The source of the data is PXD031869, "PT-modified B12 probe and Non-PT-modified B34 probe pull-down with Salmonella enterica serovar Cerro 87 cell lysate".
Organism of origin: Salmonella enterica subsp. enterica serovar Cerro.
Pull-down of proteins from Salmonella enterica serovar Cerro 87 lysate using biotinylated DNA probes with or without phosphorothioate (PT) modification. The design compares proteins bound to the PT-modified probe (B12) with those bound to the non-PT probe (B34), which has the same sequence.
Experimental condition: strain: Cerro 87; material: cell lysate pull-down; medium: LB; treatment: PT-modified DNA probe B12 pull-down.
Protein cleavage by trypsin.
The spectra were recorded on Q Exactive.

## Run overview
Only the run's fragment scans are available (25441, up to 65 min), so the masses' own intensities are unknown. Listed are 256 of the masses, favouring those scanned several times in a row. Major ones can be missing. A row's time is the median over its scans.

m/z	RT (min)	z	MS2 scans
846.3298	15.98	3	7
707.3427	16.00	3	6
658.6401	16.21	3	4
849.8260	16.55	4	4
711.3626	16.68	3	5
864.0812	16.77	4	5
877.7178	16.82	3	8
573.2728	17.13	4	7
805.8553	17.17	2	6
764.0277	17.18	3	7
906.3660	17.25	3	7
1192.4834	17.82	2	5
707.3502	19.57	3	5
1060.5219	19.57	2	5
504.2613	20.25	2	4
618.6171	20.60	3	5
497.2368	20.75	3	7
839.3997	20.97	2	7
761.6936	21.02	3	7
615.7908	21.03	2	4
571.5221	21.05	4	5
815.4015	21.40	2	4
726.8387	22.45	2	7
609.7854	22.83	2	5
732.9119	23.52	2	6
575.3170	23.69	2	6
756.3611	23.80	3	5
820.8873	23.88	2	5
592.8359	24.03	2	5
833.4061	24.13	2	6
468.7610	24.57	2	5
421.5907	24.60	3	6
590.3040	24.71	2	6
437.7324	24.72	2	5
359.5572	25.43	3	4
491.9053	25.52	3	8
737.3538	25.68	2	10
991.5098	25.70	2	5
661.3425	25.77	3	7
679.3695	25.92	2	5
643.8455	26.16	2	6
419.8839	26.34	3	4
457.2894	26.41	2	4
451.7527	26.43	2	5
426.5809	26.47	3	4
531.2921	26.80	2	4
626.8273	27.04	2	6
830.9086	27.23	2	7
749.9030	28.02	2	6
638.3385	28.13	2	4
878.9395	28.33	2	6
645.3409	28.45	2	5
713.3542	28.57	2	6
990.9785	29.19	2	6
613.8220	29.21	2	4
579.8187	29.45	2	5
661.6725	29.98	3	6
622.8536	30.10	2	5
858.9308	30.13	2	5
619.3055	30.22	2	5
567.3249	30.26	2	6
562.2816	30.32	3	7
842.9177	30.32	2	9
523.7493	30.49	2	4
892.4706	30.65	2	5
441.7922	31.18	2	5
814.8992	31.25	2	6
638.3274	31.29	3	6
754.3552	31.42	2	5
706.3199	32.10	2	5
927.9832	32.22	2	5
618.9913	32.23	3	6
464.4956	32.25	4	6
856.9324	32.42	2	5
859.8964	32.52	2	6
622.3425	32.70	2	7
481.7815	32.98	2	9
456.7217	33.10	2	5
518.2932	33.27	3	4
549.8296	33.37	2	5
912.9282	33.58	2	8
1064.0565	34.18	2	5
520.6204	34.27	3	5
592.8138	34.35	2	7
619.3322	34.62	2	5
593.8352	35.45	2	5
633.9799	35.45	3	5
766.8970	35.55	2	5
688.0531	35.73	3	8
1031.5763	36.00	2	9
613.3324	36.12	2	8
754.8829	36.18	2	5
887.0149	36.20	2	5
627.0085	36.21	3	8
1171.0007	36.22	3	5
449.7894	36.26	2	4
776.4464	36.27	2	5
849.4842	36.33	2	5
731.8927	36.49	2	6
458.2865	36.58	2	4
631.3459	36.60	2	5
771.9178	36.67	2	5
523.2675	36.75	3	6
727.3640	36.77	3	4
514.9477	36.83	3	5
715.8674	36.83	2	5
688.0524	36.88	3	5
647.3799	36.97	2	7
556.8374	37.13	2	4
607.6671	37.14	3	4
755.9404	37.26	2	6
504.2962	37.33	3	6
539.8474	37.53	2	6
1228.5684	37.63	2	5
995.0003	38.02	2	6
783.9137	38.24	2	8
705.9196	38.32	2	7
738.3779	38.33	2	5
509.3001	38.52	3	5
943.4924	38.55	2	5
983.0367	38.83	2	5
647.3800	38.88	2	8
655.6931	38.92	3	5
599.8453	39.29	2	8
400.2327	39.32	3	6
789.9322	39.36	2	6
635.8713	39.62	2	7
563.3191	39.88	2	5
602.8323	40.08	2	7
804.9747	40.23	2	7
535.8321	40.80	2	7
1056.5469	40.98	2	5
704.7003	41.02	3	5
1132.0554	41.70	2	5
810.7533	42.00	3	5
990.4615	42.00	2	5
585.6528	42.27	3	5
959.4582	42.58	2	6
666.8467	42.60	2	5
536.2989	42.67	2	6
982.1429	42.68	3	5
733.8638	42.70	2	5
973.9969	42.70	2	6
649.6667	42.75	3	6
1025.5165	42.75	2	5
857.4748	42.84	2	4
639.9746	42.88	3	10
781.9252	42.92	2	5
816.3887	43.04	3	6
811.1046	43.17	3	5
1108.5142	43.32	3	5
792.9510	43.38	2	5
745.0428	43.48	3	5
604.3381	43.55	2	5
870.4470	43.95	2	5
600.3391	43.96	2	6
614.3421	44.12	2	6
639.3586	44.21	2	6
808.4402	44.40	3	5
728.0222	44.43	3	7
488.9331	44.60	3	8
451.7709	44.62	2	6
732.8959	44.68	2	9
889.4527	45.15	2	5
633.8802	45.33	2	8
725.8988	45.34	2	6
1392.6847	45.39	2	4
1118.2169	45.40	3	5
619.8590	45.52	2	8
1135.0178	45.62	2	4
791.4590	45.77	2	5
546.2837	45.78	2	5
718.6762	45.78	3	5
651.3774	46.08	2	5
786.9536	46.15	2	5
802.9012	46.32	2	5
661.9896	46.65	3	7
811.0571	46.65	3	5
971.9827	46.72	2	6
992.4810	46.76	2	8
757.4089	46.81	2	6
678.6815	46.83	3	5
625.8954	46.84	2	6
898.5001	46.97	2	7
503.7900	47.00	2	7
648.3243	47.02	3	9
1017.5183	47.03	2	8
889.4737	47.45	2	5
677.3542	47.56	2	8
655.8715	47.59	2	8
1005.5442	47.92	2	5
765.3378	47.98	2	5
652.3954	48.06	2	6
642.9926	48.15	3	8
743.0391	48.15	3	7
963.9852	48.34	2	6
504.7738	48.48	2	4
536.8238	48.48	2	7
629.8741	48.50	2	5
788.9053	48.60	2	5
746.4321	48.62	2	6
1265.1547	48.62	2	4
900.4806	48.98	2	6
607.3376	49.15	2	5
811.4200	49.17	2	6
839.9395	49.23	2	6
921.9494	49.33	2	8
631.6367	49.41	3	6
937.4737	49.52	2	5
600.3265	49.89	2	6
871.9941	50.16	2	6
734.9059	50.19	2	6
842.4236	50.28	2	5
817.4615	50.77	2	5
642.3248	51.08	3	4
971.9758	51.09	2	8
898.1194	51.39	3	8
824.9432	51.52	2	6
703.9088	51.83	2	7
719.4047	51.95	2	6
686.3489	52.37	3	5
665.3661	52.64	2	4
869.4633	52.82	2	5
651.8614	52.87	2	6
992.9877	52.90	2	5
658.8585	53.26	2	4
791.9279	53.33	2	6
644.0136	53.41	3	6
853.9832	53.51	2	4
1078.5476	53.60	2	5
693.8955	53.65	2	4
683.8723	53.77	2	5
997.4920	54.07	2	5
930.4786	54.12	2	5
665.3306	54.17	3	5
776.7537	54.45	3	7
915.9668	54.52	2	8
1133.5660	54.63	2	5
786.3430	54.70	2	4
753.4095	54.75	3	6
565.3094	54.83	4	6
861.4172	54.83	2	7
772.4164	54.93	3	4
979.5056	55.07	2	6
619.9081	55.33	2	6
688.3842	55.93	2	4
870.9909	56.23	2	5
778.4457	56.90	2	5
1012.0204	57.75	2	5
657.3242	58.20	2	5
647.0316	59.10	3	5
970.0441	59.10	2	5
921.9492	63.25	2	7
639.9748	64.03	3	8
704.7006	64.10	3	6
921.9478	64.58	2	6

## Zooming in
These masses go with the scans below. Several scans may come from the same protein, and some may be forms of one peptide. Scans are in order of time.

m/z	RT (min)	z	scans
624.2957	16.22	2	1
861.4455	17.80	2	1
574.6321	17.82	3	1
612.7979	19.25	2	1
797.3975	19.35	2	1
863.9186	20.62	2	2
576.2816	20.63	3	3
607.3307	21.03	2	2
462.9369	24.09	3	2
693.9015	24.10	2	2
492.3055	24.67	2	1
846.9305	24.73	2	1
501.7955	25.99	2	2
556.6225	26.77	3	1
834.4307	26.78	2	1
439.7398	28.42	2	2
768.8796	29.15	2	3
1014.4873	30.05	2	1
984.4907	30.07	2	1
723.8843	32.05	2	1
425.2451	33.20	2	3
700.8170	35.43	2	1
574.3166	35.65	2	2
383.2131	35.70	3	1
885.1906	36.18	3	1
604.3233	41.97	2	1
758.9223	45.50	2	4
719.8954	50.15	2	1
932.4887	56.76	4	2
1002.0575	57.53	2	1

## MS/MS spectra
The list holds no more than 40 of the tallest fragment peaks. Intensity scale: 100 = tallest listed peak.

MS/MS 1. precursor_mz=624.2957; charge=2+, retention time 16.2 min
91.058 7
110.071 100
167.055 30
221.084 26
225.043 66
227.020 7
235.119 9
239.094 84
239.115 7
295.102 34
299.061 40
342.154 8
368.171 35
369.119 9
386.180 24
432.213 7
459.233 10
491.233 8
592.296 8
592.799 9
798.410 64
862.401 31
Best match: FTHPGTGEVM[+15.9949]R
Chance of being right: 0.60
From: Ribosomal large subunit pseudouridine synthase C (rluC, Q8ZQ16), if the peptide is right
Fragment ions:
91.058 7 ?
110.071 100 imm H
167.055 30 ?
221.084 26 ?
225.043 66 ?
227.020 7 ?
235.119 9 ?
239.094 84 ?
239.115 7 ?
295.102 34 ?
299.061 40 ?
342.154 8 ?
368.171 35 b(3)-H2O
369.119 9 ?
386.180 24 b(3)
432.213 7 ?
459.233 10 ?
491.233 8 y(9)-H2O^2+
592.296 8 precursor-CH4SO^2+
592.799 9 precursor-CH4SO^2+ 13C
798.410 64 y(8)-CH4SO
862.401 31 y(8)

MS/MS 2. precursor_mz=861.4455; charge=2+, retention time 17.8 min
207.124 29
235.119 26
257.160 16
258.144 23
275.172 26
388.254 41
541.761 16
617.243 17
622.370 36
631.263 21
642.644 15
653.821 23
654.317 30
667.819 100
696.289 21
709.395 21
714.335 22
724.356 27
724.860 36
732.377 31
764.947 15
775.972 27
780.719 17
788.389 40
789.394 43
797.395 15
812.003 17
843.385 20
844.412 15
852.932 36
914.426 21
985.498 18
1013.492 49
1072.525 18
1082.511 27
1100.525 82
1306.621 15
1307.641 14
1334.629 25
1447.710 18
Best match: VAEREEEAVSPHLQK
Chance of being right: 0.99
From: Ribosomal large subunit pseudouridine synthase C (rluC, Q8ZQ16)
Fragment ions:
207.124 29 internal PH-CO
235.119 26 internal PH
257.160 16 y(2)-H2O
258.144 23 y(2)-NH3
275.172 26 y(2)
388.254 41 y(3)
541.761 16 b(10)-H2O^2+
617.243 17 ?
622.370 36 y(5)
631.263 21 ?
642.644 15 ?
653.821 23 ?
654.317 30 ?
667.819 100 b(12)^2+
696.289 21 ?
709.395 21 y(6)
714.335 22 b(6)
724.356 27 b(13)^2+
724.860 36 b(13)^2+ 13C
732.377 31 ?
764.947 15 ?
775.972 27 ?
780.719 17 ?
788.389 40 b(14)^2+
789.394 43 ?
797.395 15 ?
812.003 17 ?
843.385 20 b(7)
844.412 15 ?
852.932 36 precursor-NH3^2+
914.426 21 b(8)
985.498 18 a(9)
1013.492 49 b(9)
1072.525 18 a(10)
1082.511 27 b(10)-H2O
1100.525 82 b(10)
1306.621 15 ?
1307.641 14 ?
1334.629 25 b(12)
1447.710 18 b(13)

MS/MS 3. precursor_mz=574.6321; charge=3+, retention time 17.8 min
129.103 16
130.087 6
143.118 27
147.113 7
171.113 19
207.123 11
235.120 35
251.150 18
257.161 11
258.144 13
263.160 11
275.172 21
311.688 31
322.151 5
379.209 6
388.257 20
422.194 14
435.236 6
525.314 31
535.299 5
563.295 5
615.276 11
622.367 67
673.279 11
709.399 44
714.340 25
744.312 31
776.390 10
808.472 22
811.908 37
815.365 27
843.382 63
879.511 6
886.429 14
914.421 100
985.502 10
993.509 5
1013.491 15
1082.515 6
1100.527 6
Same neutral mass as scan 2, at another charge and at about the same time. Shared peaks include that scan's b(7), b(8), b(9), b(10), y(2), y(3), y(5) and y(6).
Best match: VAEREEEAVSPHLQK
Chance of being right: 0.99
From: Ribosomal large subunit pseudouridine synthase C (rluC, Q8ZQ16)
Fragment ions:
129.103 16 y(1)-H2O
130.087 6 y(1)-NH3
143.118 27 a(2)
147.113 7 y(1)
171.113 19 b(2)
207.123 11 internal PH-CO
235.120 35 internal PH
251.150 18 internal HL
257.161 11 y(2)-H2O
258.144 13 y(2)-NH3
263.160 11 y(4)^2+
275.172 21 y(2)
311.688 31 y(5)^2+
322.151 5 internal SPH
379.209 6 internal HLQ
388.257 20 y(3)
422.194 14 b(7)^2+
435.236 6 internal SPHL
525.314 31 y(4)
535.299 5 ?
563.295 5 ?
615.276 11 ?
622.367 67 y(5)
673.279 11 ?
709.399 44 y(6)
714.340 25 b(6)
744.312 31 ?
776.390 10 y(13)^2+
808.472 22 y(7)
811.908 37 y(14)^2+
815.365 27 ?
843.382 63 b(7)
879.511 6 y(8)
886.429 14 a(8)
914.421 100 b(8)
985.502 10 ?
993.509 5 ?
1013.491 15 b(9)
1082.515 6 b(10)-H2O
1100.527 6 b(10)

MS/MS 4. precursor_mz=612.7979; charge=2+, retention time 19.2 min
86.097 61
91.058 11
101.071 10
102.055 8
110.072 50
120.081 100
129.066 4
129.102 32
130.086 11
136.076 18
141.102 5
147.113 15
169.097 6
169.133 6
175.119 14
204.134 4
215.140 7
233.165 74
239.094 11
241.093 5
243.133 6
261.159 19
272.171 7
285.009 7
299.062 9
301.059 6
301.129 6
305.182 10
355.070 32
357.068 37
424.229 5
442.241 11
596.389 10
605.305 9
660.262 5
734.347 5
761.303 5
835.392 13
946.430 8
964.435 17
Best match: FLETEYHTGK
Chance of being right: 0.99
From: DUF91 domain-containing protein (A6E75_01095, A0A2T9QDS4)
Fragment ions:
86.097 61 imm L/I
91.058 11 ?
101.071 10 ?
102.055 8 imm E
110.072 50 imm H
120.081 100 imm F
129.066 4 ?
129.102 32 y(1)-H2O
130.086 11 y(1)-NH3
136.076 18 imm Y
141.102 5 ?
147.113 15 y(1)
169.097 6 ?
169.133 6 ?
175.119 14 ?
204.134 4 y(2)
215.140 7 internal LE-CO
233.165 74 a(2)
239.094 11 ?
241.093 5 ?
243.133 6 internal LE
261.159 19 b(2)
272.171 7 ?
285.009 7 ?
299.062 9 ?
301.059 6 ?
301.129 6 internal YH
305.182 10 y(3)
355.070 32 ?
357.068 37 ?
424.229 5 y(4)-H2O
442.241 11 y(4)
596.389 10 ?
605.305 9 y(5)
660.262 5 ?
734.347 5 y(6)
761.303 5 ?
835.392 13 y(7)
946.430 8 y(8)-H2O
964.435 17 y(8)

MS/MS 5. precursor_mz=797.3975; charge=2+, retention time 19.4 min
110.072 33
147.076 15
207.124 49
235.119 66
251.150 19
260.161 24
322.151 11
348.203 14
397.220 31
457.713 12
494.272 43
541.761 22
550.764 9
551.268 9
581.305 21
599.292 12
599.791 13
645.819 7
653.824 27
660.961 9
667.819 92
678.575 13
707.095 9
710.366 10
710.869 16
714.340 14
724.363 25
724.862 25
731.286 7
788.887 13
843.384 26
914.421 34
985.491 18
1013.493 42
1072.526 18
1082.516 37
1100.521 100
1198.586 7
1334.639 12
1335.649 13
Against scan 3, this peptide measures about 128.09 Da lighter. Recurring here: scan 3's b(6), b(7), b(8), b(9) and b(10). Moved by the same mass: that scan's y(2) to 147.08 (y(1) here), y(3) to 260.16 (y(2) here), y(4) to 397.22 (y(3) here), y(5) to 494.27 (y(4) here), y(6) to 581.31 (y(5) here).
Best match: VAEREEEAVSPHLQ
Chance of being right: 0.99
From: Ribosomal large subunit pseudouridine synthase C (rluC, Q8ZQ16)
Fragment ions:
110.072 33 imm H
147.076 15 y(1)
207.124 49 internal PH-CO
235.119 66 internal PH
251.150 19 internal HL
260.161 24 y(2)
322.151 11 internal SPH
348.203 14 internal PHL
397.220 31 y(3)
457.713 12 b(8)^2+
494.272 43 y(4)
541.761 22 b(10)-H2O^2+
550.764 9 b(10)^2+
551.268 9 b(10)^2+ 13C
581.305 21 y(5)
599.292 12 b(11)^2+
599.791 13 b(11)^2+ 13C
645.819 7 ?
653.824 27 ?
660.961 9 ?
667.819 92 b(12)^2+
678.575 13 ?
707.095 9 ?
710.366 10 ?
710.869 16 ?
714.340 14 b(6)
724.363 25 b(13)^2+
724.862 25 b(13)^2+ 13C
731.286 7 ?
788.887 13 precursor-NH3^2+
843.384 26 b(7)
914.421 34 b(8)
985.491 18 a(9)
1013.493 42 b(9)
1072.526 18 a(10)
1082.516 37 b(10)-H2O
1100.521 100 b(10)
1198.586 7 ?
1334.639 12 b(12)
1335.649 13 b(12) 13C

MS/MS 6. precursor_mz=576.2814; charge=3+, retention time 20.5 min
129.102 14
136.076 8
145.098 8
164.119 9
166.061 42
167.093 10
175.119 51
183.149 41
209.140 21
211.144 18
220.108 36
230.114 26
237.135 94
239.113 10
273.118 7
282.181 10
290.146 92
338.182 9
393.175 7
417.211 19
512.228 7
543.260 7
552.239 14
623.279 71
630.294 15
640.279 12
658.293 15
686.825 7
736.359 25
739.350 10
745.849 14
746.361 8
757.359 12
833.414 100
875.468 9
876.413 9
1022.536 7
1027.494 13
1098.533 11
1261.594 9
Best match: VHTQYAGHPIAFDDR
Chance of being right: 0.99
From: Ribosomal large subunit pseudouridine synthase C (rluC, Q8ZQ16)
Fragment ions:
129.102 14 ?
136.076 8 imm Y
145.098 8 ?
164.119 9 ?
166.061 42 ?
167.093 10 ?
175.119 51 y(1)
183.149 41 internal PI-CO
209.140 21 a(2)
211.144 18 internal PI
220.108 36 ?
230.114 26 internal TQ
237.135 94 b(2)
239.113 10 internal HT
273.118 7 y(2)-NH3
282.181 10 internal PIA
290.146 92 y(2)
338.182 9 b(3)
393.175 7 internal TQY
417.211 19 y(7)^2+
512.228 7 ?
543.260 7 y(14)^3+
552.239 14 y(4)
623.279 71 y(5)
630.294 15 ?
640.279 12 ?
658.293 15 ?
686.825 7 ?
736.359 25 y(6)
739.350 10 b(7)-H2O
745.849 14 y(13)^2+
746.361 8 ?
757.359 12 b(7)
833.414 100 y(7)
875.468 9 ?
876.413 9 b(8)-H2O
1022.536 7 ?
1027.494 13 y(9)
1098.533 11 y(10)
1261.594 9 y(11)

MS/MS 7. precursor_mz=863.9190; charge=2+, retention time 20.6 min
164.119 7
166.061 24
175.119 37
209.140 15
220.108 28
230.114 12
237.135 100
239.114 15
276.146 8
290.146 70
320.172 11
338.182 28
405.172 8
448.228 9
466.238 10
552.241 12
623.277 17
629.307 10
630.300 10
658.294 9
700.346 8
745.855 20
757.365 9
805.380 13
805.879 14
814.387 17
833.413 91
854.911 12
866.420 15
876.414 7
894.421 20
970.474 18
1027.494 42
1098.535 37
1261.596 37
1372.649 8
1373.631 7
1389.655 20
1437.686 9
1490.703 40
Same neutral mass as scan 6, in a different charge state and at about the same time. Recurring here: scan 6's y(2), y(4), y(5), y(7), y(9), y(10), y(11) and y(13)^2+.
Best match: VHTQYAGHPIAFDDR
Chance of being right: 0.99
From: Ribosomal large subunit pseudouridine synthase C (rluC, Q8ZQ16)
Fragment ions:
164.119 7 ?
166.061 24 ?
175.119 37 y(1)
209.140 15 a(2)
220.108 28 ?
230.114 12 internal TQ
237.135 100 b(2)
239.114 15 internal HT
276.146 8 ?
290.146 70 y(2)
320.172 11 b(3)-H2O
338.182 28 b(3)
405.172 8 y(3)
448.228 9 b(4)-H2O
466.238 10 b(4)
552.241 12 y(4)
623.277 17 y(5)
629.307 10 b(5)
630.300 10 ?
658.294 9 ?
700.346 8 b(6)
745.855 20 y(13)^2+
757.365 9 b(7)
805.380 13 y(14)-H2O^2+
805.879 14 y(14)-H2O^2+ 13C
814.387 17 y(14)^2+
833.413 91 y(7)
854.911 12 precursor-H2O^2+
866.420 15 ?
876.414 7 b(8)-H2O
894.421 20 b(8)
970.474 18 y(8)
1027.494 42 y(9)
1098.535 37 y(10)
1261.596 37 y(11)
1372.649 8 ?
1373.631 7 ?
1389.655 20 y(12)
1437.686 9 b(13)
1490.703 40 y(13)

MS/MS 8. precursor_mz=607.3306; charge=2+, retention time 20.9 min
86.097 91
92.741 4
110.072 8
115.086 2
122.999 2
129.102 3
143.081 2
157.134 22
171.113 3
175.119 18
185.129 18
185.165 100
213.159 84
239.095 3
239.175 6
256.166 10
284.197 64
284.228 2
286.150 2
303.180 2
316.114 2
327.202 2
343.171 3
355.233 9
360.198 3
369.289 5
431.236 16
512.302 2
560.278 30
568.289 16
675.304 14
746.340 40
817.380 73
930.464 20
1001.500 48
Best match: IVAIAADEAGQR
Chance of being right: 0.99
From: Ribosomal large subunit pseudouridine synthase C (rluC, Q8ZQ16)
Fragment ions:
86.097 91 imm L/I
92.741 4 ?
110.072 8 ?
115.086 2 internal AA-CO
122.999 2 ?
129.102 3 ?
143.081 2 internal AA
157.134 22 internal AI-CO
171.113 3 internal VA
175.119 18 y(1)
185.129 18 internal AI
185.165 100 a(2)
213.159 84 b(2)
239.095 3 ?
239.175 6 ?
256.166 10 internal AIA
284.197 64 b(3)
284.228 2 ?
286.150 2 y(2)-NH3
303.180 2 y(2)
316.114 2 internal ADE
327.202 2 internal AIAA
343.171 3 y(3)-NH3
355.233 9 internal VAIA
360.198 3 y(3)
369.289 5 ?
431.236 16 y(4)
512.302 2 ?
560.278 30 y(5)
568.289 16 ?
675.304 14 y(6)
746.340 40 y(7)
817.380 73 y(8)
930.464 20 y(9)
1001.500 48 y(10)

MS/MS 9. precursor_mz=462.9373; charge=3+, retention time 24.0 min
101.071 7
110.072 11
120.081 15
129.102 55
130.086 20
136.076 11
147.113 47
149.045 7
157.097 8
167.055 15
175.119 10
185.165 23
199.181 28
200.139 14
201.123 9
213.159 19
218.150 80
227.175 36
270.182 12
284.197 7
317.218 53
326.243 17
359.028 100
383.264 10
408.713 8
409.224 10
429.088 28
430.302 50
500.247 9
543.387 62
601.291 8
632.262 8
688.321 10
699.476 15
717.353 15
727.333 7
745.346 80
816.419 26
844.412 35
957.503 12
Best match: LDRDTSGVLLVAK
Chance of being right: 0.99
From: Ribosomal large subunit pseudouridine synthase C (rluC, Q8ZQ16)
Fragment ions:
101.071 7 ?
110.072 11 ?
120.081 15 ?
129.102 55 y(1)-H2O
130.086 20 y(1)-NH3
136.076 11 ?
147.113 47 y(1)
149.045 7 ?
157.097 8 internal GV
167.055 15 ?
175.119 10 ?
185.165 23 internal VL-CO
199.181 28 internal LL-CO
200.139 14 y(2)-H2O
201.123 9 a(2)
213.159 19 internal VL
218.150 80 y(2)
227.175 36 internal LL
270.182 12 internal GVL
284.197 7 internal LVA
317.218 53 y(3)
326.243 17 internal VLL
359.028 100 ?
383.264 10 internal GVLL
408.713 8 ?
409.224 10 ?
429.088 28 ?
430.302 50 y(4)
500.247 9 b(4)
543.387 62 y(5)
601.291 8 b(5)
632.262 8 ?
688.321 10 b(6)
699.476 15 y(7)
717.353 15 a(7)
727.333 7 b(7)-H2O
745.346 80 b(7)
816.419 26 a(8)
844.412 35 b(8)
957.503 12 b(9)

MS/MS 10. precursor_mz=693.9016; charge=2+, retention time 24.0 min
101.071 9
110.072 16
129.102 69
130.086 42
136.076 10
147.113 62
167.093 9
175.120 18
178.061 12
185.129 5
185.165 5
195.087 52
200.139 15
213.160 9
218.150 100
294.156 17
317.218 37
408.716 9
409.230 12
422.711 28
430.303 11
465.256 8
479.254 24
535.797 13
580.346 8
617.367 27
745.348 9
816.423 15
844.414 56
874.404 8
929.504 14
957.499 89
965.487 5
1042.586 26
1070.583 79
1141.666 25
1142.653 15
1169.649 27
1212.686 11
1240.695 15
Same neutral mass as scan 9, at another charge and at about the same time. The peaks in common include scan 9's b(7), b(8), b(9), y(1), y(2), y(3) and y(4).
Best match: LDRDTSGVLLVAK
Chance of being right: 0.99
From: Ribosomal large subunit pseudouridine synthase C (rluC, Q8ZQ16)
Fragment ions:
101.071 9 ?
110.072 16 ?
129.102 69 y(1)-H2O
130.086 42 y(1)-NH3
136.076 10 ?
147.113 62 y(1)
167.093 9 ?
175.120 18 ?
178.061 12 ?
185.129 5 ?
185.165 5 internal VL-CO
195.087 52 ?
200.139 15 y(2)-H2O
213.160 9 internal VL
218.150 100 y(2)
294.156 17 ?
317.218 37 y(3)
408.716 9 ?
409.230 12 ?
422.711 28 b(8)^2+
430.303 11 y(4)
465.256 8 ?
479.254 24 b(9)^2+
535.797 13 b(10)^2+
580.346 8 ?
617.367 27 ?
745.348 9 b(7)
816.423 15 a(8)
844.414 56 b(8)
874.404 8 ?
929.504 14 a(9)
957.499 89 b(9)
965.487 5 ?
1042.586 26 a(10)
1070.583 79 b(10)
1141.666 25 y(11)-NH3
1142.653 15 ?
1169.649 27 b(11)
1212.686 11 a(12)
1240.695 15 b(12)

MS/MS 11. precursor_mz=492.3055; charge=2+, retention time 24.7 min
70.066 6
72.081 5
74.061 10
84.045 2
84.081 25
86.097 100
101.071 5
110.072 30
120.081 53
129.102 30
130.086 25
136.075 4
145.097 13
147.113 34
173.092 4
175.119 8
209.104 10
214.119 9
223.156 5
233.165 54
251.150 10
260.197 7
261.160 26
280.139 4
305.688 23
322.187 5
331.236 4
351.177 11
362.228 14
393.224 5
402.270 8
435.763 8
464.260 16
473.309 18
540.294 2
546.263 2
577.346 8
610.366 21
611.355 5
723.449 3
Best match: LFLHAAALK
Chance of being right: 0.99
From: Ribosomal large subunit pseudouridine synthase C (rluC, Q8ZQ16)
Fragment ions:
70.066 6 ?
72.081 5 ?
74.061 10 ?
84.045 2 ?
84.081 25 imm K-NH3
86.097 100 imm L/I
101.071 5 ?
110.072 30 imm H
120.081 53 imm F
129.102 30 y(1)-H2O
130.086 25 y(1)-NH3
136.075 4 ?
145.097 13 ?
147.113 34 y(1)
173.092 4 ?
175.119 8 ?
209.104 10 internal HA
214.119 9 internal AAA
223.156 5 internal LH-CO
233.165 54 a(2)
251.150 10 internal LH
260.197 7 y(2)
261.160 26 b(2)
280.139 4 internal HAA
305.688 23 y(6)^2+
322.187 5 internal LHA
331.236 4 y(3)
351.177 11 internal HAAA
362.228 14 y(7)^2+
393.224 5 internal LHAA
402.270 8 y(4)
435.763 8 y(8)^2+
464.260 16 ?
473.309 18 y(5)
540.294 2 ?
546.263 2 ?
577.346 8 ?
610.366 21 y(6)
611.355 5 ?
723.449 3 y(7)

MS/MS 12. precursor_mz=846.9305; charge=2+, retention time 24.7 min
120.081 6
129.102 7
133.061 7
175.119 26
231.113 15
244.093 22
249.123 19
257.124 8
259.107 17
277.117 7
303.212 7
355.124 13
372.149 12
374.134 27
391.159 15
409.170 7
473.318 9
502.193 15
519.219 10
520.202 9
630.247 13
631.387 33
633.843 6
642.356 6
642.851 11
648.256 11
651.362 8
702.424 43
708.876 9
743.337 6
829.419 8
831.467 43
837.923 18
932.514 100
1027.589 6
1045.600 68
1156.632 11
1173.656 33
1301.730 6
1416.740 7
Best match: EFDQQLTEAGTGLKR
Chance of being right: 0.99
From: Ribosomal large subunit pseudouridine synthase C (rluC, Q8ZQ16)
Fragment ions:
120.081 6 imm F
129.102 7 ?
133.061 7 ?
175.119 26 y(1)
231.113 15 ?
244.093 22 internal DQ
249.123 19 a(2)
257.124 8 internal QQ
259.107 17 b(2)-H2O
277.117 7 b(2)
303.212 7 y(2)
355.124 13 ?
372.149 12 internal DQQ
374.134 27 b(3)-H2O
391.159 15 internal FDQ
409.170 7 ?
473.318 9 y(4)
502.193 15 b(4)-H2O
519.219 10 internal FDQQ
520.202 9 b(4)
630.247 13 b(5)-H2O
631.387 33 y(6)
633.843 6 ?
642.356 6 y(12)-H2O^2+
642.851 11 y(12)-NH3^2+
648.256 11 b(5)
651.362 8 y(12)^2+
702.424 43 y(7)
708.876 9 y(13)^2+
743.337 6 b(6)-H2O
829.419 8 ?
831.467 43 y(8)
837.923 18 precursor-H2O^2+
932.514 100 y(9)
1027.589 6 y(10)-H2O
1045.600 68 y(10)
1156.632 11 y(11)-NH3
1173.656 33 y(11)
1301.730 6 ?
1416.740 7 y(13)

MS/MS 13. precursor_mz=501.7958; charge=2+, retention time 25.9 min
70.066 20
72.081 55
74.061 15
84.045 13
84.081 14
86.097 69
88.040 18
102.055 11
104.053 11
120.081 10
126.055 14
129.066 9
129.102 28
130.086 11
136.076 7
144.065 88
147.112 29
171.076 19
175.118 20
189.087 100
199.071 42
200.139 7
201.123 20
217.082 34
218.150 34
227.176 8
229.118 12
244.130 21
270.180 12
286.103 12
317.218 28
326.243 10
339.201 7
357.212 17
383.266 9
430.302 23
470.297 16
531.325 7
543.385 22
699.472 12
Relative to scan 10, this peptide measures about 384.21 Da lighter. Shared peaks include scan 10's y(1), y(2), y(3) and y(4).
Best match: DTSGVLLVAK
Chance of being right: 0.99
From: Ribosomal large subunit pseudouridine synthase C (rluC, Q8ZQ16)
Fragment ions:
70.066 20 ?
72.081 55 imm V
74.061 15 imm T
84.045 13 ?
84.081 14 imm K-NH3
86.097 69 imm L/I
88.040 18 a(1)
102.055 11 ?
104.053 11 ?
120.081 10 ?
126.055 14 ?
129.066 9 ?
129.102 28 y(1)-H2O
130.086 11 y(1)-NH3
136.076 7 ?
144.065 88 ?
147.112 29 y(1)
171.076 19 ?
175.118 20 ?
189.087 100 a(2)
199.071 42 b(2)-H2O
200.139 7 y(2)-H2O
201.123 20 y(2)-NH3
217.082 34 b(2)
218.150 34 y(2)
227.176 8 internal LL
229.118 12 ?
244.130 21 internal SGV
270.180 12 internal GVL
286.103 12 b(3)-H2O
317.218 28 y(3)
326.243 10 internal VLL
339.201 7 ?
357.212 17 internal SGVL
383.266 9 internal GVLL
430.302 23 y(4)
470.297 16 ?
531.325 7 ?
543.385 22 y(5)
699.472 12 y(7)

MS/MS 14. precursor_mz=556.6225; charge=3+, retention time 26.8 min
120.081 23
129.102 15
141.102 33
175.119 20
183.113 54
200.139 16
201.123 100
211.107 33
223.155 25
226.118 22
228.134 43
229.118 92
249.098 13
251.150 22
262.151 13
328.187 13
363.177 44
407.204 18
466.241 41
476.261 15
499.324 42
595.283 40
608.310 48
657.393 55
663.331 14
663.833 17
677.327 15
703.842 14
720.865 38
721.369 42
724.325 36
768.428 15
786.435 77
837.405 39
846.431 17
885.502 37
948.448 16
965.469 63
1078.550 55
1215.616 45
Best match: INPQHIQLEEGFSR
Chance of being right: 0.99
From: DUF91 domain-containing protein (A6E75_01095, A0A2T9QDS4)
Fragment ions:
120.081 23 imm F
129.102 15 ?
141.102 33 ?
175.119 20 y(1)
183.113 54 ?
200.139 16 a(2)
201.123 100 ?
211.107 33 b(2)-NH3
223.155 25 internal HI-CO
226.118 22 internal PQ
228.134 43 b(2)
229.118 92 ?
249.098 13 ?
251.150 22 internal HI
262.151 13 y(2)
328.187 13 ?
363.177 44 internal PQH
407.204 18 ?
466.241 41 y(4)
476.261 15 internal PQHI
499.324 42 ?
595.283 40 y(5)
608.310 48 y(10)^2+
657.393 55 ?
663.331 14 y(11)-H2O^2+
663.833 17 y(11)-H2O^2+ 13C
677.327 15 ?
703.842 14 ?
720.865 38 y(12)^2+
721.369 42 y(12)^2+ 13C
724.325 36 y(6)
768.428 15 ?
786.435 77 ?
837.405 39 y(7)
846.431 17 ?
885.502 37 ?
948.448 16 y(8)-NH3
965.469 63 y(8)
1078.550 55 y(9)
1215.616 45 y(10)
Probable co-eluting peptide: DLVESAPAALK (2+), giving b(2) 229.12, b(3) 328.19, y(5) 499.32, y(7) 657.39, y(8) 786.44, y(9) 885.50

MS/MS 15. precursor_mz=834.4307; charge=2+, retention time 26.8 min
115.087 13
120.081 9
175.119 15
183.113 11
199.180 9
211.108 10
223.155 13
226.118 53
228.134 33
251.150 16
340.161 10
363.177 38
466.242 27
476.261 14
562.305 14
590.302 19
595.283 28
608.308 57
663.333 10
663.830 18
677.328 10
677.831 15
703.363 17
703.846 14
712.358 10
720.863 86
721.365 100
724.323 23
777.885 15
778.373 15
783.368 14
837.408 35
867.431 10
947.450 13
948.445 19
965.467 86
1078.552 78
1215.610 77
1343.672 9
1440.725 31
Same neutral mass as scan 14, in a different charge state and at about the same time. The peaks in common include scan 14's y(5), y(6), y(7), y(8), y(9), y(10), y(10)^2+ and y(12)^2+.
Best match: INPQHIQLEEGFSR
Chance of being right: 0.99
From: DUF91 domain-containing protein (A6E75_01095, A0A2T9QDS4)
Fragment ions:
115.087 13 ?
120.081 9 imm F
175.119 15 y(1)
183.113 11 ?
199.180 9 ?
211.108 10 b(2)-NH3
223.155 13 internal HI-CO
226.118 53 internal PQ
228.134 33 b(2)
251.150 16 internal HI
340.161 10 internal NPQ
363.177 38 internal PQH
466.242 27 y(4)
476.261 14 internal PQHI
562.305 14 a(5)
590.302 19 b(5)
595.283 28 y(5)
608.308 57 y(10)^2+
663.333 10 y(11)-H2O^2+
663.830 18 y(11)-NH3^2+
677.328 10 ?
677.831 15 ?
703.363 17 ?
703.846 14 ?
712.358 10 y(12)-NH3^2+
720.863 86 y(12)^2+
721.365 100 y(12)^2+ 13C
724.323 23 y(6)
777.885 15 y(13)^2+
778.373 15 ?
783.368 14 ?
837.408 35 y(7)
867.431 10 ?
947.450 13 y(8)-H2O
948.445 19 y(8)-NH3
965.467 86 y(8)
1078.552 78 y(9)
1215.610 77 y(10)
1343.672 9 y(11)
1440.725 31 y(12)

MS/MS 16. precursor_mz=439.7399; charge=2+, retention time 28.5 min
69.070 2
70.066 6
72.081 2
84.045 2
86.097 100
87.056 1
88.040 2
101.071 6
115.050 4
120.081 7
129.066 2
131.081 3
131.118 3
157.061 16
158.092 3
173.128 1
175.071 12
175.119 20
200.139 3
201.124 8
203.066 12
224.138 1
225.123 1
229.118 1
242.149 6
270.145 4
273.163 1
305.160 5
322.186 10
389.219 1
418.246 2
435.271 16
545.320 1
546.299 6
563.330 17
Best match: SDIQLFR
Chance of being right: 0.99
From: DUF91 domain-containing protein (A6E75_01095, A0A2T9QDS4)
Fragment ions:
69.070 2 ?
70.066 6 ?
72.081 2 ?
84.045 2 imm Q-NH3
86.097 100 imm L/I
87.056 1 ?
88.040 2 imm D
101.071 6 imm Q
115.050 4 ?
120.081 7 imm F
129.066 2 ?
131.081 3 ?
131.118 3 ?
157.061 16 ?
158.092 3 y(1)-NH3
173.128 1 ?
175.071 12 a(2)
175.119 20 y(1)
200.139 3 ?
201.124 8 internal DI-CO
203.066 12 b(2)
224.138 1 ?
225.123 1 ?
229.118 1 internal DI
242.149 6 internal IQ
270.145 4 ?
273.163 1 ?
305.160 5 y(2)-NH3
322.186 10 y(2)
389.219 1 internal QLF
418.246 2 y(3)-NH3
435.271 16 y(3)
545.320 1 y(4)-H2O
546.299 6 y(4)-NH3
563.330 17 y(4)

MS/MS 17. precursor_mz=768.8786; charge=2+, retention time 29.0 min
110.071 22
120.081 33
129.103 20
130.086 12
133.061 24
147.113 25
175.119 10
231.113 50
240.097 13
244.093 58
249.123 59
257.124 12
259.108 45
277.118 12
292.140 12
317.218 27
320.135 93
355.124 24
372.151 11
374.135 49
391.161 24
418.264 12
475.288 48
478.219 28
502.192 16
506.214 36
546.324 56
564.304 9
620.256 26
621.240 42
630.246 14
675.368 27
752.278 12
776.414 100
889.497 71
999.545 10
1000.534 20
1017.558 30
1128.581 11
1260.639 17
Against scan 12, the neutral mass is about 156.10 Da lighter. Recurring here: that scan's b(2). Moved by the same mass: that scan's y(2) to 147.11 (y(1) here), y(4) to 317.22 (y(3) here), y(6) to 475.29 (y(5) here), y(7) to 546.32 (y(6) here), y(8) to 675.37 (y(7) here).
Best match: EFDQQLTEAGTGLK
Chance of being right: 0.99
From: Ribosomal large subunit pseudouridine synthase C (rluC, Q8ZQ16)
Fragment ions:
110.071 22 ?
120.081 33 imm F
129.103 20 y(1)-H2O
130.086 12 y(1)-NH3
133.061 24 ?
147.113 25 y(1)
175.119 10 ?
231.113 50 ?
240.097 13 ?
244.093 58 internal DQ
249.123 59 a(2)
257.124 12 internal QQ
259.108 45 b(2)-H2O
277.118 12 b(2)
292.140 12 ?
317.218 27 y(3)
320.135 93 ?
355.124 24 ?
372.151 11 internal DQQ
374.135 49 b(3)-H2O
391.161 24 internal FDQ
418.264 12 y(4)
475.288 48 y(5)
478.219 28 ?
502.192 16 b(4)-H2O
506.214 36 ?
546.324 56 y(6)
564.304 9 y(11)-H2O^2+
620.256 26 ?
621.240 42 ?
630.246 14 b(5)-H2O
675.368 27 y(7)
752.278 12 ?
776.414 100 y(8)
889.497 71 y(9)
999.545 10 y(10)-H2O
1000.534 20 y(10)-NH3
1017.558 30 y(10)
1128.581 11 y(11)-NH3
1260.639 17 y(12)

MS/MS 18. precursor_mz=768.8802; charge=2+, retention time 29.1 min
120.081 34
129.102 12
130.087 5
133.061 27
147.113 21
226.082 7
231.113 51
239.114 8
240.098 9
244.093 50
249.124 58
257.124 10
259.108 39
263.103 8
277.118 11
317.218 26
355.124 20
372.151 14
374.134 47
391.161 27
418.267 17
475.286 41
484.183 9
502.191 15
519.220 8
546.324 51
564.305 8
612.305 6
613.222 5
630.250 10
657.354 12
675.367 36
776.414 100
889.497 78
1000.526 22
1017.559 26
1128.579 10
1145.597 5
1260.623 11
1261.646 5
The same precursor as scan 17 and at about the same time. Recurring here: scan 17's y(3), y(4), y(5), y(6), y(7), y(8), y(9) and y(10).
Best match: EFDQQLTEAGTGLK
Chance of being right: 0.99
From: Ribosomal large subunit pseudouridine synthase C (rluC, Q8ZQ16)
Fragment ions:
120.081 34 imm F
129.102 12 y(1)-H2O
130.087 5 y(1)-NH3
133.061 27 ?
147.113 21 y(1)
226.082 7 ?
231.113 51 ?
239.114 8 ?
240.098 9 ?
244.093 50 internal DQ
249.124 58 a(2)
257.124 10 internal QQ
259.108 39 b(2)-H2O
263.103 8 internal FD
277.118 11 b(2)
317.218 26 y(3)
355.124 20 ?
372.151 14 internal DQQ
374.134 47 b(3)-H2O
391.161 27 internal FDQ
418.267 17 y(4)
475.286 41 y(5)
484.183 9 ?
502.191 15 b(4)-H2O
519.220 8 internal FDQQ
546.324 51 y(6)
564.305 8 y(11)-H2O^2+
612.305 6 ?
613.222 5 ?
630.250 10 b(5)-H2O
657.354 12 y(7)-H2O
675.367 36 y(7)
776.414 100 y(8)
889.497 78 y(9)
1000.526 22 y(10)-NH3
1017.559 26 y(10)
1128.579 10 y(11)-NH3
1145.597 5 ?
1260.623 11 ?
1261.646 5 ?

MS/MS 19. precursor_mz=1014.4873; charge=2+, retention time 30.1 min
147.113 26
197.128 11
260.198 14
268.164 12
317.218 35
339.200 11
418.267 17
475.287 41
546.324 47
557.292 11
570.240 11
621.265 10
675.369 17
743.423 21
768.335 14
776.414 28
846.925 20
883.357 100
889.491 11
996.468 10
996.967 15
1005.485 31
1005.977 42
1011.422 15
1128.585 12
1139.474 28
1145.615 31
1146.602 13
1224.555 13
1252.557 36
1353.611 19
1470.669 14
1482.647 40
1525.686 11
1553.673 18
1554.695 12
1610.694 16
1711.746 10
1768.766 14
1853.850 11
Against scan 18, this peptide measures about 491.21 Da heavier. Shared peaks include that scan's y(1), y(3), y(4), y(5), y(6), y(7), y(8) and y(9). Shifted by that mass: that scan's b(2) to 768.34 (b(6) here).
Best match: YGDREFDQQLTEAGTGLK
Chance of being right: 0.99
From: Ribosomal large subunit pseudouridine synthase C (rluC, Q8ZQ16)
Fragment ions:
147.113 26 y(1)
197.128 11 ?
260.198 14 y(2)
268.164 12 ?
317.218 35 y(3)
339.200 11 ?
418.267 17 y(4)
475.287 41 y(5)
546.324 47 y(6)
557.292 11 ?
570.240 11 b(9)^2+
621.265 10 b(5)
675.369 17 y(7)
743.423 21 ?
768.335 14 b(6)
776.414 28 y(8)
846.925 20 y(15)^2+
883.357 100 b(7)
889.491 11 y(9)
996.468 10 ?
996.967 15 ?
1005.485 31 precursor-H2O^2+
1005.977 42 precursor-NH3^2+
1011.422 15 b(8)
1128.585 12 y(11)-NH3
1139.474 28 b(9)
1145.615 31 y(11)
1146.602 13 ?
1224.555 13 a(10)
1252.557 36 b(10)
1353.611 19 b(11)
1470.669 14 ?
1482.647 40 b(12)
1525.686 11 a(13)
1553.673 18 b(13)
1554.695 12 ?
1610.694 16 b(14)
1711.746 10 b(15)
1768.766 14 b(16)
1853.850 11 ?

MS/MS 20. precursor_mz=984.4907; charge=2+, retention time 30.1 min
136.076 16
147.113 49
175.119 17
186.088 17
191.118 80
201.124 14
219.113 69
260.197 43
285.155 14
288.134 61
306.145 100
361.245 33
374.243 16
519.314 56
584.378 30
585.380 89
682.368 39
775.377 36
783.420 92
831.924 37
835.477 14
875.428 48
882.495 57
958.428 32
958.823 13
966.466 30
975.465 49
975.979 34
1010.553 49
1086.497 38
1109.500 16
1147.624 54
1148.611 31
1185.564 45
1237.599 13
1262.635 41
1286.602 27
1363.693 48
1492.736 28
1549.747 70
Best match: no reliable match

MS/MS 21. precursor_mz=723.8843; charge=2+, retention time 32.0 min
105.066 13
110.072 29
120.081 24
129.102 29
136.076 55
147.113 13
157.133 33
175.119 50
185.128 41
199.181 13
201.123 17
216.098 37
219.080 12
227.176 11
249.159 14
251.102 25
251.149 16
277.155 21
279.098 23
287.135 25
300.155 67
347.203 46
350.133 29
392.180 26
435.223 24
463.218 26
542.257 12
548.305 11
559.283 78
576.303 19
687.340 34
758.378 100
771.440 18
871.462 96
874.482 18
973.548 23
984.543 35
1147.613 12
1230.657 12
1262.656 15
Best match: LADYLLAQPDTAR
Chance of being right: 0.99
From: MurR/RpiR family transcriptional regulator (A6E75_03685, A0A2T9QCT2)
Fragment ions:
105.066 13 ?
110.072 29 ?
120.081 24 ?
129.102 29 ?
136.076 55 imm Y
147.113 13 ?
157.133 33 a(2)
175.119 50 y(1)
185.128 41 b(2)
199.181 13 internal LL-CO
201.123 17 ?
216.098 37 ?
219.080 12 ?
227.176 11 internal LL
249.159 14 internal YL-CO
251.102 25 internal DY-CO
251.149 16 ?
277.155 21 internal YL
279.098 23 internal DY
287.135 25 ?
300.155 67 b(3)
347.203 46 y(3)
350.133 29 internal ADY
392.180 26 internal DYL
435.223 24 a(4)
463.218 26 b(4)
542.257 12 y(5)-NH3
548.305 11 a(5)
559.283 78 y(5)
576.303 19 b(5)
687.340 34 y(6)
758.378 100 y(7)
771.440 18 ?
871.462 96 y(8)
874.482 18 ?
973.548 23 ?
984.543 35 y(9)
1147.613 12 y(10)
1230.657 12 ?
1262.656 15 ?

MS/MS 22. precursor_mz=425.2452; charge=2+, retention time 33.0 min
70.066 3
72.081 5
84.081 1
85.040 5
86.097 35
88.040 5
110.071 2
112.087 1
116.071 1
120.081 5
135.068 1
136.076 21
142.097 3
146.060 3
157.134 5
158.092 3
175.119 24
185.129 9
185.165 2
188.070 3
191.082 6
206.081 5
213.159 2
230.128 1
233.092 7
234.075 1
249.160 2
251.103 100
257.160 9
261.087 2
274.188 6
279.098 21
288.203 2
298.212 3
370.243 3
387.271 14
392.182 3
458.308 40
Best match: DYLALVR
Chance of being right: 0.98
From: Ribosomal large subunit pseudouridine synthase C (rluC, Q8ZQ16)
Fragment ions:
70.066 3 ?
72.081 5 imm V
84.081 1 ?
85.040 5 ?
86.097 35 imm L/I
88.040 5 a(1)
110.071 2 ?
112.087 1 imm R-NH3
116.071 1 ?
120.081 5 ?
135.068 1 ?
136.076 21 imm Y
142.097 3 ?
146.060 3 ?
157.134 5 internal LA-CO
158.092 3 y(1)-NH3
175.119 24 y(1)
185.129 9 internal LA
185.165 2 internal LV-CO
188.070 3 ?
191.082 6 ?
206.081 5 ?
213.159 2 internal LV
230.128 1 ?
233.092 7 ?
234.075 1 ?
249.160 2 ?
251.103 100 a(2)
257.160 9 y(2)-NH3
261.087 2 b(2)-H2O
274.188 6 y(2)
279.098 21 b(2)
288.203 2 ?
298.212 3 internal LAL
370.243 3 y(3)-NH3
387.271 14 y(3)
392.182 3 b(3)
458.308 40 y(4)

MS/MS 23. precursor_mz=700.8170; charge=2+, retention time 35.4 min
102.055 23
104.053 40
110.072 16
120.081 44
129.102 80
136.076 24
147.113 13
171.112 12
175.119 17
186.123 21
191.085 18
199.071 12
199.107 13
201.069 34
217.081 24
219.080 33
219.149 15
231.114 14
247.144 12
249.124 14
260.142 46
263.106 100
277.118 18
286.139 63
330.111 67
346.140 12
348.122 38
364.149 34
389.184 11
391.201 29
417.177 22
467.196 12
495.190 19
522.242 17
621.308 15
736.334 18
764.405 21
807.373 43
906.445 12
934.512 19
Best match: no reliable match

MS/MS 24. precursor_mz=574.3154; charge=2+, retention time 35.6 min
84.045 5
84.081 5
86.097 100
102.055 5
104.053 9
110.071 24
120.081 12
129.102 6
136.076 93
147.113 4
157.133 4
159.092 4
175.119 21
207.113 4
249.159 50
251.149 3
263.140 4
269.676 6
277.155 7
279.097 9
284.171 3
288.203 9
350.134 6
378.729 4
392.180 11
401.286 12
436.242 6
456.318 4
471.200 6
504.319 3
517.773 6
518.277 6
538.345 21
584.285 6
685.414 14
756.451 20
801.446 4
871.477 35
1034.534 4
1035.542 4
Best match: LYDAFHLIR
Chance of being right: 0.99
From: DUF91 domain-containing protein (A6E75_01095, A0A2T9QDS4)
Fragment ions:
84.045 5 ?
84.081 5 ?
86.097 100 imm L/I
102.055 5 ?
104.053 9 ?
110.071 24 imm H
120.081 12 imm F
129.102 6 ?
136.076 93 imm Y
147.113 4 ?
157.133 4 ?
159.092 4 ?
175.119 21 y(1)
207.113 4 ?
249.159 50 a(2)
251.149 3 internal HL
263.140 4 ?
269.676 6 y(4)^2+
277.155 7 b(2)
279.097 9 internal YD
284.171 3 ?
288.203 9 y(2)
350.134 6 internal YDA
378.729 4 y(6)^2+
392.180 11 b(3)
401.286 12 y(3)
436.242 6 y(7)^2+
456.318 4 ?
471.200 6 internal DAFH
504.319 3 ?
517.773 6 y(8)^2+
518.277 6 y(8)^2+ 13C
538.345 21 y(4)
584.285 6 ?
685.414 14 y(5)
756.451 20 y(6)
801.446 4 ?
871.477 35 y(7)
1034.534 4 y(8)
1035.542 4 y(8) 13C

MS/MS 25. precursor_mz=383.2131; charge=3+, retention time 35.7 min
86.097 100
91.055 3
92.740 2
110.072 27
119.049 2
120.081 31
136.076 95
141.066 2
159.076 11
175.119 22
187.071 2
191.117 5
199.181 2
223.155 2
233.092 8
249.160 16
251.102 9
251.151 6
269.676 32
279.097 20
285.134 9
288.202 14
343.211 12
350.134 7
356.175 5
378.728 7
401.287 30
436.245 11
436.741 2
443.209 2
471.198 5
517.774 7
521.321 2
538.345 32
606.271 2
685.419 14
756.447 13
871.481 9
Same neutral mass as scan 24, in a different charge state and at about the same time. The peaks in common include that scan's y(4), y(4)^2+, y(5), y(6), y(6)^2+, y(7), y(7)^2+ and y(8)^2+.
Best match: LYDAFHLIR
Chance of being right: 0.99
From: DUF91 domain-containing protein (A6E75_01095, A0A2T9QDS4)
Fragment ions:
86.097 100 imm L/I
91.055 3 ?
92.740 2 ?
110.072 27 imm H
119.049 2 ?
120.081 31 imm F
136.076 95 imm Y
141.066 2 ?
159.076 11 internal DA-CO
175.119 22 y(1)
187.071 2 internal DA
191.117 5 ?
199.181 2 ?
223.155 2 internal HL-CO
233.092 8 ?
249.160 16 a(2)
251.102 9 internal YD-CO
251.151 6 internal HL
269.676 32 y(4)^2+
279.097 20 internal YD
285.134 9 internal FH
288.202 14 y(2)
343.211 12 y(5)^2+
350.134 7 internal YDA
356.175 5 ?
378.728 7 y(6)^2+
401.287 30 y(3)
436.245 11 y(7)^2+
436.741 2 ?
443.209 2 ?
471.198 5 internal DAFH
517.774 7 y(8)^2+
521.321 2 y(4)-NH3
538.345 32 y(4)
606.271 2 ?
685.419 14 y(5)
756.447 13 y(6)
871.481 9 y(7)

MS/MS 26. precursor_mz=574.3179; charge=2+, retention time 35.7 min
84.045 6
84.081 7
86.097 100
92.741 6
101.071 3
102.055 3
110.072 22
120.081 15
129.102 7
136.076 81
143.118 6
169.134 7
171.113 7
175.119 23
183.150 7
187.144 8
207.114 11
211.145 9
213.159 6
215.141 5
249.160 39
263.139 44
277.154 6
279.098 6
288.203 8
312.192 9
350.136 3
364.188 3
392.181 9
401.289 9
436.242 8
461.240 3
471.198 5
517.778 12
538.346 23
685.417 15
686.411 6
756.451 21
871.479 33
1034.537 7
Same neutral mass as scan 25, in a different charge state and at about the same time. The peaks in common include that scan's y(2), y(3), y(4), y(5), y(6), y(7), y(7)^2+ and y(8)^2+.
Best match: LYDAFHLIR
Chance of being right: 0.99
From: DUF91 domain-containing protein (A6E75_01095, A0A2T9QDS4)
Fragment ions:
84.045 6 ?
84.081 7 ?
86.097 100 imm L/I
92.741 6 ?
101.071 3 ?
102.055 3 ?
110.072 22 imm H
120.081 15 imm F
129.102 7 ?
136.076 81 imm Y
143.118 6 ?
169.134 7 ?
171.113 7 ?
175.119 23 y(1)
183.150 7 ?
187.144 8 ?
207.114 11 ?
211.145 9 ?
213.159 6 ?
215.141 5 ?
249.160 39 a(2)
263.139 44 ?
277.154 6 b(2)
279.098 6 internal YD
288.203 8 y(2)
312.192 9 ?
350.136 3 internal YDA
364.188 3 a(3)
392.181 9 b(3)
401.289 9 y(3)
436.242 8 y(7)^2+
461.240 3 ?
471.198 5 internal DAFH
517.778 12 y(8)^2+
538.346 23 y(4)
685.417 15 y(5)
686.411 6 ?
756.451 21 y(6)
871.479 33 y(7)
1034.537 7 y(8)

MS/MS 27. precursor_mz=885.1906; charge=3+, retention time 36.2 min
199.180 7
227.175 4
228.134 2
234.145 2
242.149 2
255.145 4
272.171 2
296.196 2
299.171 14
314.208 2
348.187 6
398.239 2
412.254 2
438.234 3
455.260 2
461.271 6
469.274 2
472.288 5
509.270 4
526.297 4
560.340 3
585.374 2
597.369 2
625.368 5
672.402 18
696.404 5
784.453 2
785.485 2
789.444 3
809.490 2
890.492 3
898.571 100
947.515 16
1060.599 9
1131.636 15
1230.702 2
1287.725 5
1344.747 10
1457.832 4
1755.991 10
Best match: not identified

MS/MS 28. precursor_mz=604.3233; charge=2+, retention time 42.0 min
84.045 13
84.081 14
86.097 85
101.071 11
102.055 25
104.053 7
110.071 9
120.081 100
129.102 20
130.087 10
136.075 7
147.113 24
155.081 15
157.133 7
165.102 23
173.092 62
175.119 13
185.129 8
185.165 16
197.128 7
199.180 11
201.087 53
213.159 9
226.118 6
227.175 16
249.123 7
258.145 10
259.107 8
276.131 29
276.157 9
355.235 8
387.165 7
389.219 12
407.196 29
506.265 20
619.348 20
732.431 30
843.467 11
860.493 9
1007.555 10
Best match: AEFQLLVMEK
Chance of being right: 0.99
From: DUF91 domain-containing protein (A6E75_01095, A0A2T9QDS4)
Fragment ions:
84.045 13 imm E-H2O
84.081 14 imm K-NH3
86.097 85 imm L/I
101.071 11 imm Q
102.055 25 imm E
104.053 7 imm M
110.071 9 ?
120.081 100 imm F
129.102 20 y(1)-H2O
130.087 10 y(1)-NH3
136.075 7 ?
147.113 24 y(1)
155.081 15 ?
157.133 7 ?
165.102 23 ?
173.092 62 a(2)
175.119 13 ?
185.129 8 ?
185.165 16 internal LV-CO
197.128 7 ?
199.180 11 internal LL-CO
201.087 53 b(2)
213.159 9 internal LV
226.118 6 ?
227.175 16 internal LL
249.123 7 ?
258.145 10 y(2)-H2O
259.107 8 ?
276.131 29 internal FQ
276.157 9 y(2)
355.235 8 internal QLL
387.165 7 ?
389.219 12 internal FQL
407.196 29 y(3)
506.265 20 y(4)
619.348 20 y(5)
732.431 30 y(6)
843.467 11 y(7)-NH3
860.493 9 y(7)
1007.555 10 y(8)

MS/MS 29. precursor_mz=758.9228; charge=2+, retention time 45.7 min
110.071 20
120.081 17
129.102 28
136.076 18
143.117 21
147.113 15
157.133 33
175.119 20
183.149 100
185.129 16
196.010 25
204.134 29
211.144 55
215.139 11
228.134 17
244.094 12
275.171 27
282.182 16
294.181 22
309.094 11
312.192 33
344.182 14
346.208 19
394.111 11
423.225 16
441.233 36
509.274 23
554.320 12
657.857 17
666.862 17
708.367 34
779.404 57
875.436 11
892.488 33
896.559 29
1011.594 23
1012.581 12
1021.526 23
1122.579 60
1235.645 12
Best match: unassigned

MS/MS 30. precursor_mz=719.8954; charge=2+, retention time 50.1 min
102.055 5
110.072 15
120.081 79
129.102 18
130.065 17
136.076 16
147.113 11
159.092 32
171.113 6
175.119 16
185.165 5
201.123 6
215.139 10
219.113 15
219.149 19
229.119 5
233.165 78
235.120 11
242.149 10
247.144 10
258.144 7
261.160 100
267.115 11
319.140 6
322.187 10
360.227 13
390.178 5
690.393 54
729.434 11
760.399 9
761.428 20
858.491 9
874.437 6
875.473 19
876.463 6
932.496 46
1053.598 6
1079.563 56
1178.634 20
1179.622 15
Best match: LFVFGNAPTAVFR
Chance of being right: 0.99
From: Cobalt-precorrin-8 methylmutase (A6E75_09315, A0A2T9Q7E3)
Fragment ions:
102.055 5 ?
110.072 15 ?
120.081 79 imm F
129.102 18 ?
130.065 17 ?
136.076 16 ?
147.113 11 ?
159.092 32 ?
171.113 6 internal AV
175.119 16 y(1)
185.165 5 ?
201.123 6 ?
215.139 10 ?
219.113 15 ?
219.149 19 internal FV-CO
229.119 5 ?
233.165 78 a(2)
235.120 11 ?
242.149 10 ?
247.144 10 internal FV
258.144 7 ?
261.160 100 b(2)
267.115 11 ?
319.140 6 internal FGN
322.187 10 y(2)
360.227 13 b(3)
390.178 5 internal FGNA
690.393 54 y(6)
729.434 11 ?
760.399 9 ?
761.428 20 y(7)
858.491 9 ?
874.437 6 ?
875.473 19 y(8)
876.463 6 ?
932.496 46 y(9)
1053.598 6 ?
1079.563 56 y(10)
1178.634 20 y(11)
1179.622 15 ?

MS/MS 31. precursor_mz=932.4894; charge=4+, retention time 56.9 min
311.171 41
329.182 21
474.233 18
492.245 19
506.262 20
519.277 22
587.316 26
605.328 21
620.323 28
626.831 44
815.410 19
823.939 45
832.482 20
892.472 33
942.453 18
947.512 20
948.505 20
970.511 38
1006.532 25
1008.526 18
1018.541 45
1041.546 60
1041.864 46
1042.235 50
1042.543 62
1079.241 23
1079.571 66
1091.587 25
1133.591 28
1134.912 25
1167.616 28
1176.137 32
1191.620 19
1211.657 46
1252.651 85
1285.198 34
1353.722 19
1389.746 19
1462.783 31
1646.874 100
Best match: not identified

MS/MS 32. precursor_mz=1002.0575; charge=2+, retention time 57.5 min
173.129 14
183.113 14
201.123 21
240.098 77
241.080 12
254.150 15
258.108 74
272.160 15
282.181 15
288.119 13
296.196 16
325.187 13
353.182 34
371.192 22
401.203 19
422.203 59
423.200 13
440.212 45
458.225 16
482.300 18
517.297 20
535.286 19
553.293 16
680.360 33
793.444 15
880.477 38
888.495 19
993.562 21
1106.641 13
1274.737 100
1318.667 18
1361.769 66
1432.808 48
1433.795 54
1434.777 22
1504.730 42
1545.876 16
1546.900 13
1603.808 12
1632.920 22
Best match: EQLSLASPALLSLYEQLK
Chance of being right: 0.99
From: DUF91 domain-containing protein (A6E75_01095, A0A2T9QDS4)
Fragment ions:
173.129 14 ?
183.113 14 ?
201.123 21 ?
240.098 77 b(2)-H2O
241.080 12 b(2)-NH3
254.150 15 ?
258.108 74 b(2)
272.160 15 ?
282.181 15 internal PAL
288.119 13 ?
296.196 16 ?
325.187 13 ?
353.182 34 b(3)-H2O
371.192 22 b(3)
401.203 19 ?
422.203 59 ?
423.200 13 ?
440.212 45 b(4)-H2O
458.225 16 b(4)
482.300 18 internal PALLS
517.297 20 y(4)
535.286 19 ?
553.293 16 b(5)-H2O
680.360 33 y(5)
793.444 15 y(6)
880.477 38 y(7)
888.495 19 ?
993.562 21 y(8)
1106.641 13 y(9)
1274.737 100 y(11)
1318.667 18 ?
1361.769 66 y(12)
1432.808 48 y(13)
1433.795 54 ?
1434.777 22 ?
1504.730 42 ?
1545.876 16 y(14)
1546.900 13 ?
1603.808 12 ?
1632.920 22 y(15)
Probable co-eluting peptide: LSAEVADSDLDNMLEILR (2+), giving b(2) 201.12, b(3) 272.16, b(4) 401.20, y(7) 888.50, y(11) 1318.67, y(13) 1504.73, y(14) 1603.81

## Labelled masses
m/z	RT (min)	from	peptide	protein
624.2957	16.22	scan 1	FTHPGTGEVM[+15.9949]R (uncertain)	rluC, if the peptide is right
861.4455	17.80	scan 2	VAEREEEAVSPHLQK	rluC
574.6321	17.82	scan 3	VAEREEEAVSPHLQK	rluC
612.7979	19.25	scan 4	FLETEYHTGK	DUF91 domain-containing protein (A0A2T9QDS4)
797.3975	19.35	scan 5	VAEREEEAVSPHLQ	rluC
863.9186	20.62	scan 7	VHTQYAGHPIAFDDR	rluC
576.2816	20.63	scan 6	VHTQYAGHPIAFDDR	rluC
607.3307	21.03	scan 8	IVAIAADEAGQR	rluC
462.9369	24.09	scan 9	LDRDTSGVLLVAK	rluC
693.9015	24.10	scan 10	LDRDTSGVLLVAK	rluC
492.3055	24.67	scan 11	LFLHAAALK	rluC
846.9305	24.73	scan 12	EFDQQLTEAGTGLKR	rluC
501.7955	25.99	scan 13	DTSGVLLVAK	rluC
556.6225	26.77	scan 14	INPQHIQLEEGFSR	DUF91 domain-containing protein (A0A2T9QDS4)
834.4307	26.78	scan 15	INPQHIQLEEGFSR	DUF91 domain-containing protein (A0A2T9QDS4)
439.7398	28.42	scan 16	SDIQLFR	DUF91 domain-containing protein (A0A2T9QDS4)
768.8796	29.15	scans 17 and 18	EFDQQLTEAGTGLK	rluC
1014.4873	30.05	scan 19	YGDREFDQQLTEAGTGLK	rluC
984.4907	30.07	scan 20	no label	-
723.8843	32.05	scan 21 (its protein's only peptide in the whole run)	LADYLLAQPDTAR	MurR/RpiR family transcriptional regulator (A0A2T9QCT2) (rests on one peptide)
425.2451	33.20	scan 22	DYLALVR	rluC
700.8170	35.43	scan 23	no label	-
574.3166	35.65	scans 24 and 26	LYDAFHLIR	DUF91 domain-containing protein (A0A2T9QDS4)
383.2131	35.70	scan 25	LYDAFHLIR	DUF91 domain-containing protein (A0A2T9QDS4)
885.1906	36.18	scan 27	no label	-
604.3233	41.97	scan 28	AEFQLLVMEK	DUF91 domain-containing protein (A0A2T9QDS4)
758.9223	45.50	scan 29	no label	-
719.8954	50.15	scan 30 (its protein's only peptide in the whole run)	LFVFGNAPTAVFR	Cobalt-precorrin-8 methylmutase (A0A2T9Q7E3) (rests on one peptide)
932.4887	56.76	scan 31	no label	-
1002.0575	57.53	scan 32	EQLSLASPALLSLYEQLK	DUF91 domain-containing protein (A0A2T9QDS4)

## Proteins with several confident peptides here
- Scans 2, 3, 5, 6, 7, 8, 9, 10, 11, 12, 13, 17, 18, 19 and 22: 11 peptides of Ribosomal large subunit pseudouridine synthase C (rluC, Q8ZQ16). These scans cover residues 10-21, 73-87, 143-155, 175-181 and 246-288 of its 319 residues. Scan 1 may belong here too.
- Scans 4, 14, 15, 16, 24, 25, 26, 28 and 32: 6 peptides of DUF91 domain-containing protein (A6E75_01095, A0A2T9QDS4). These scans cover residues 2-8, 44-53, 99-108, 193-210, 227-235 and 256-269 of its 306 residues.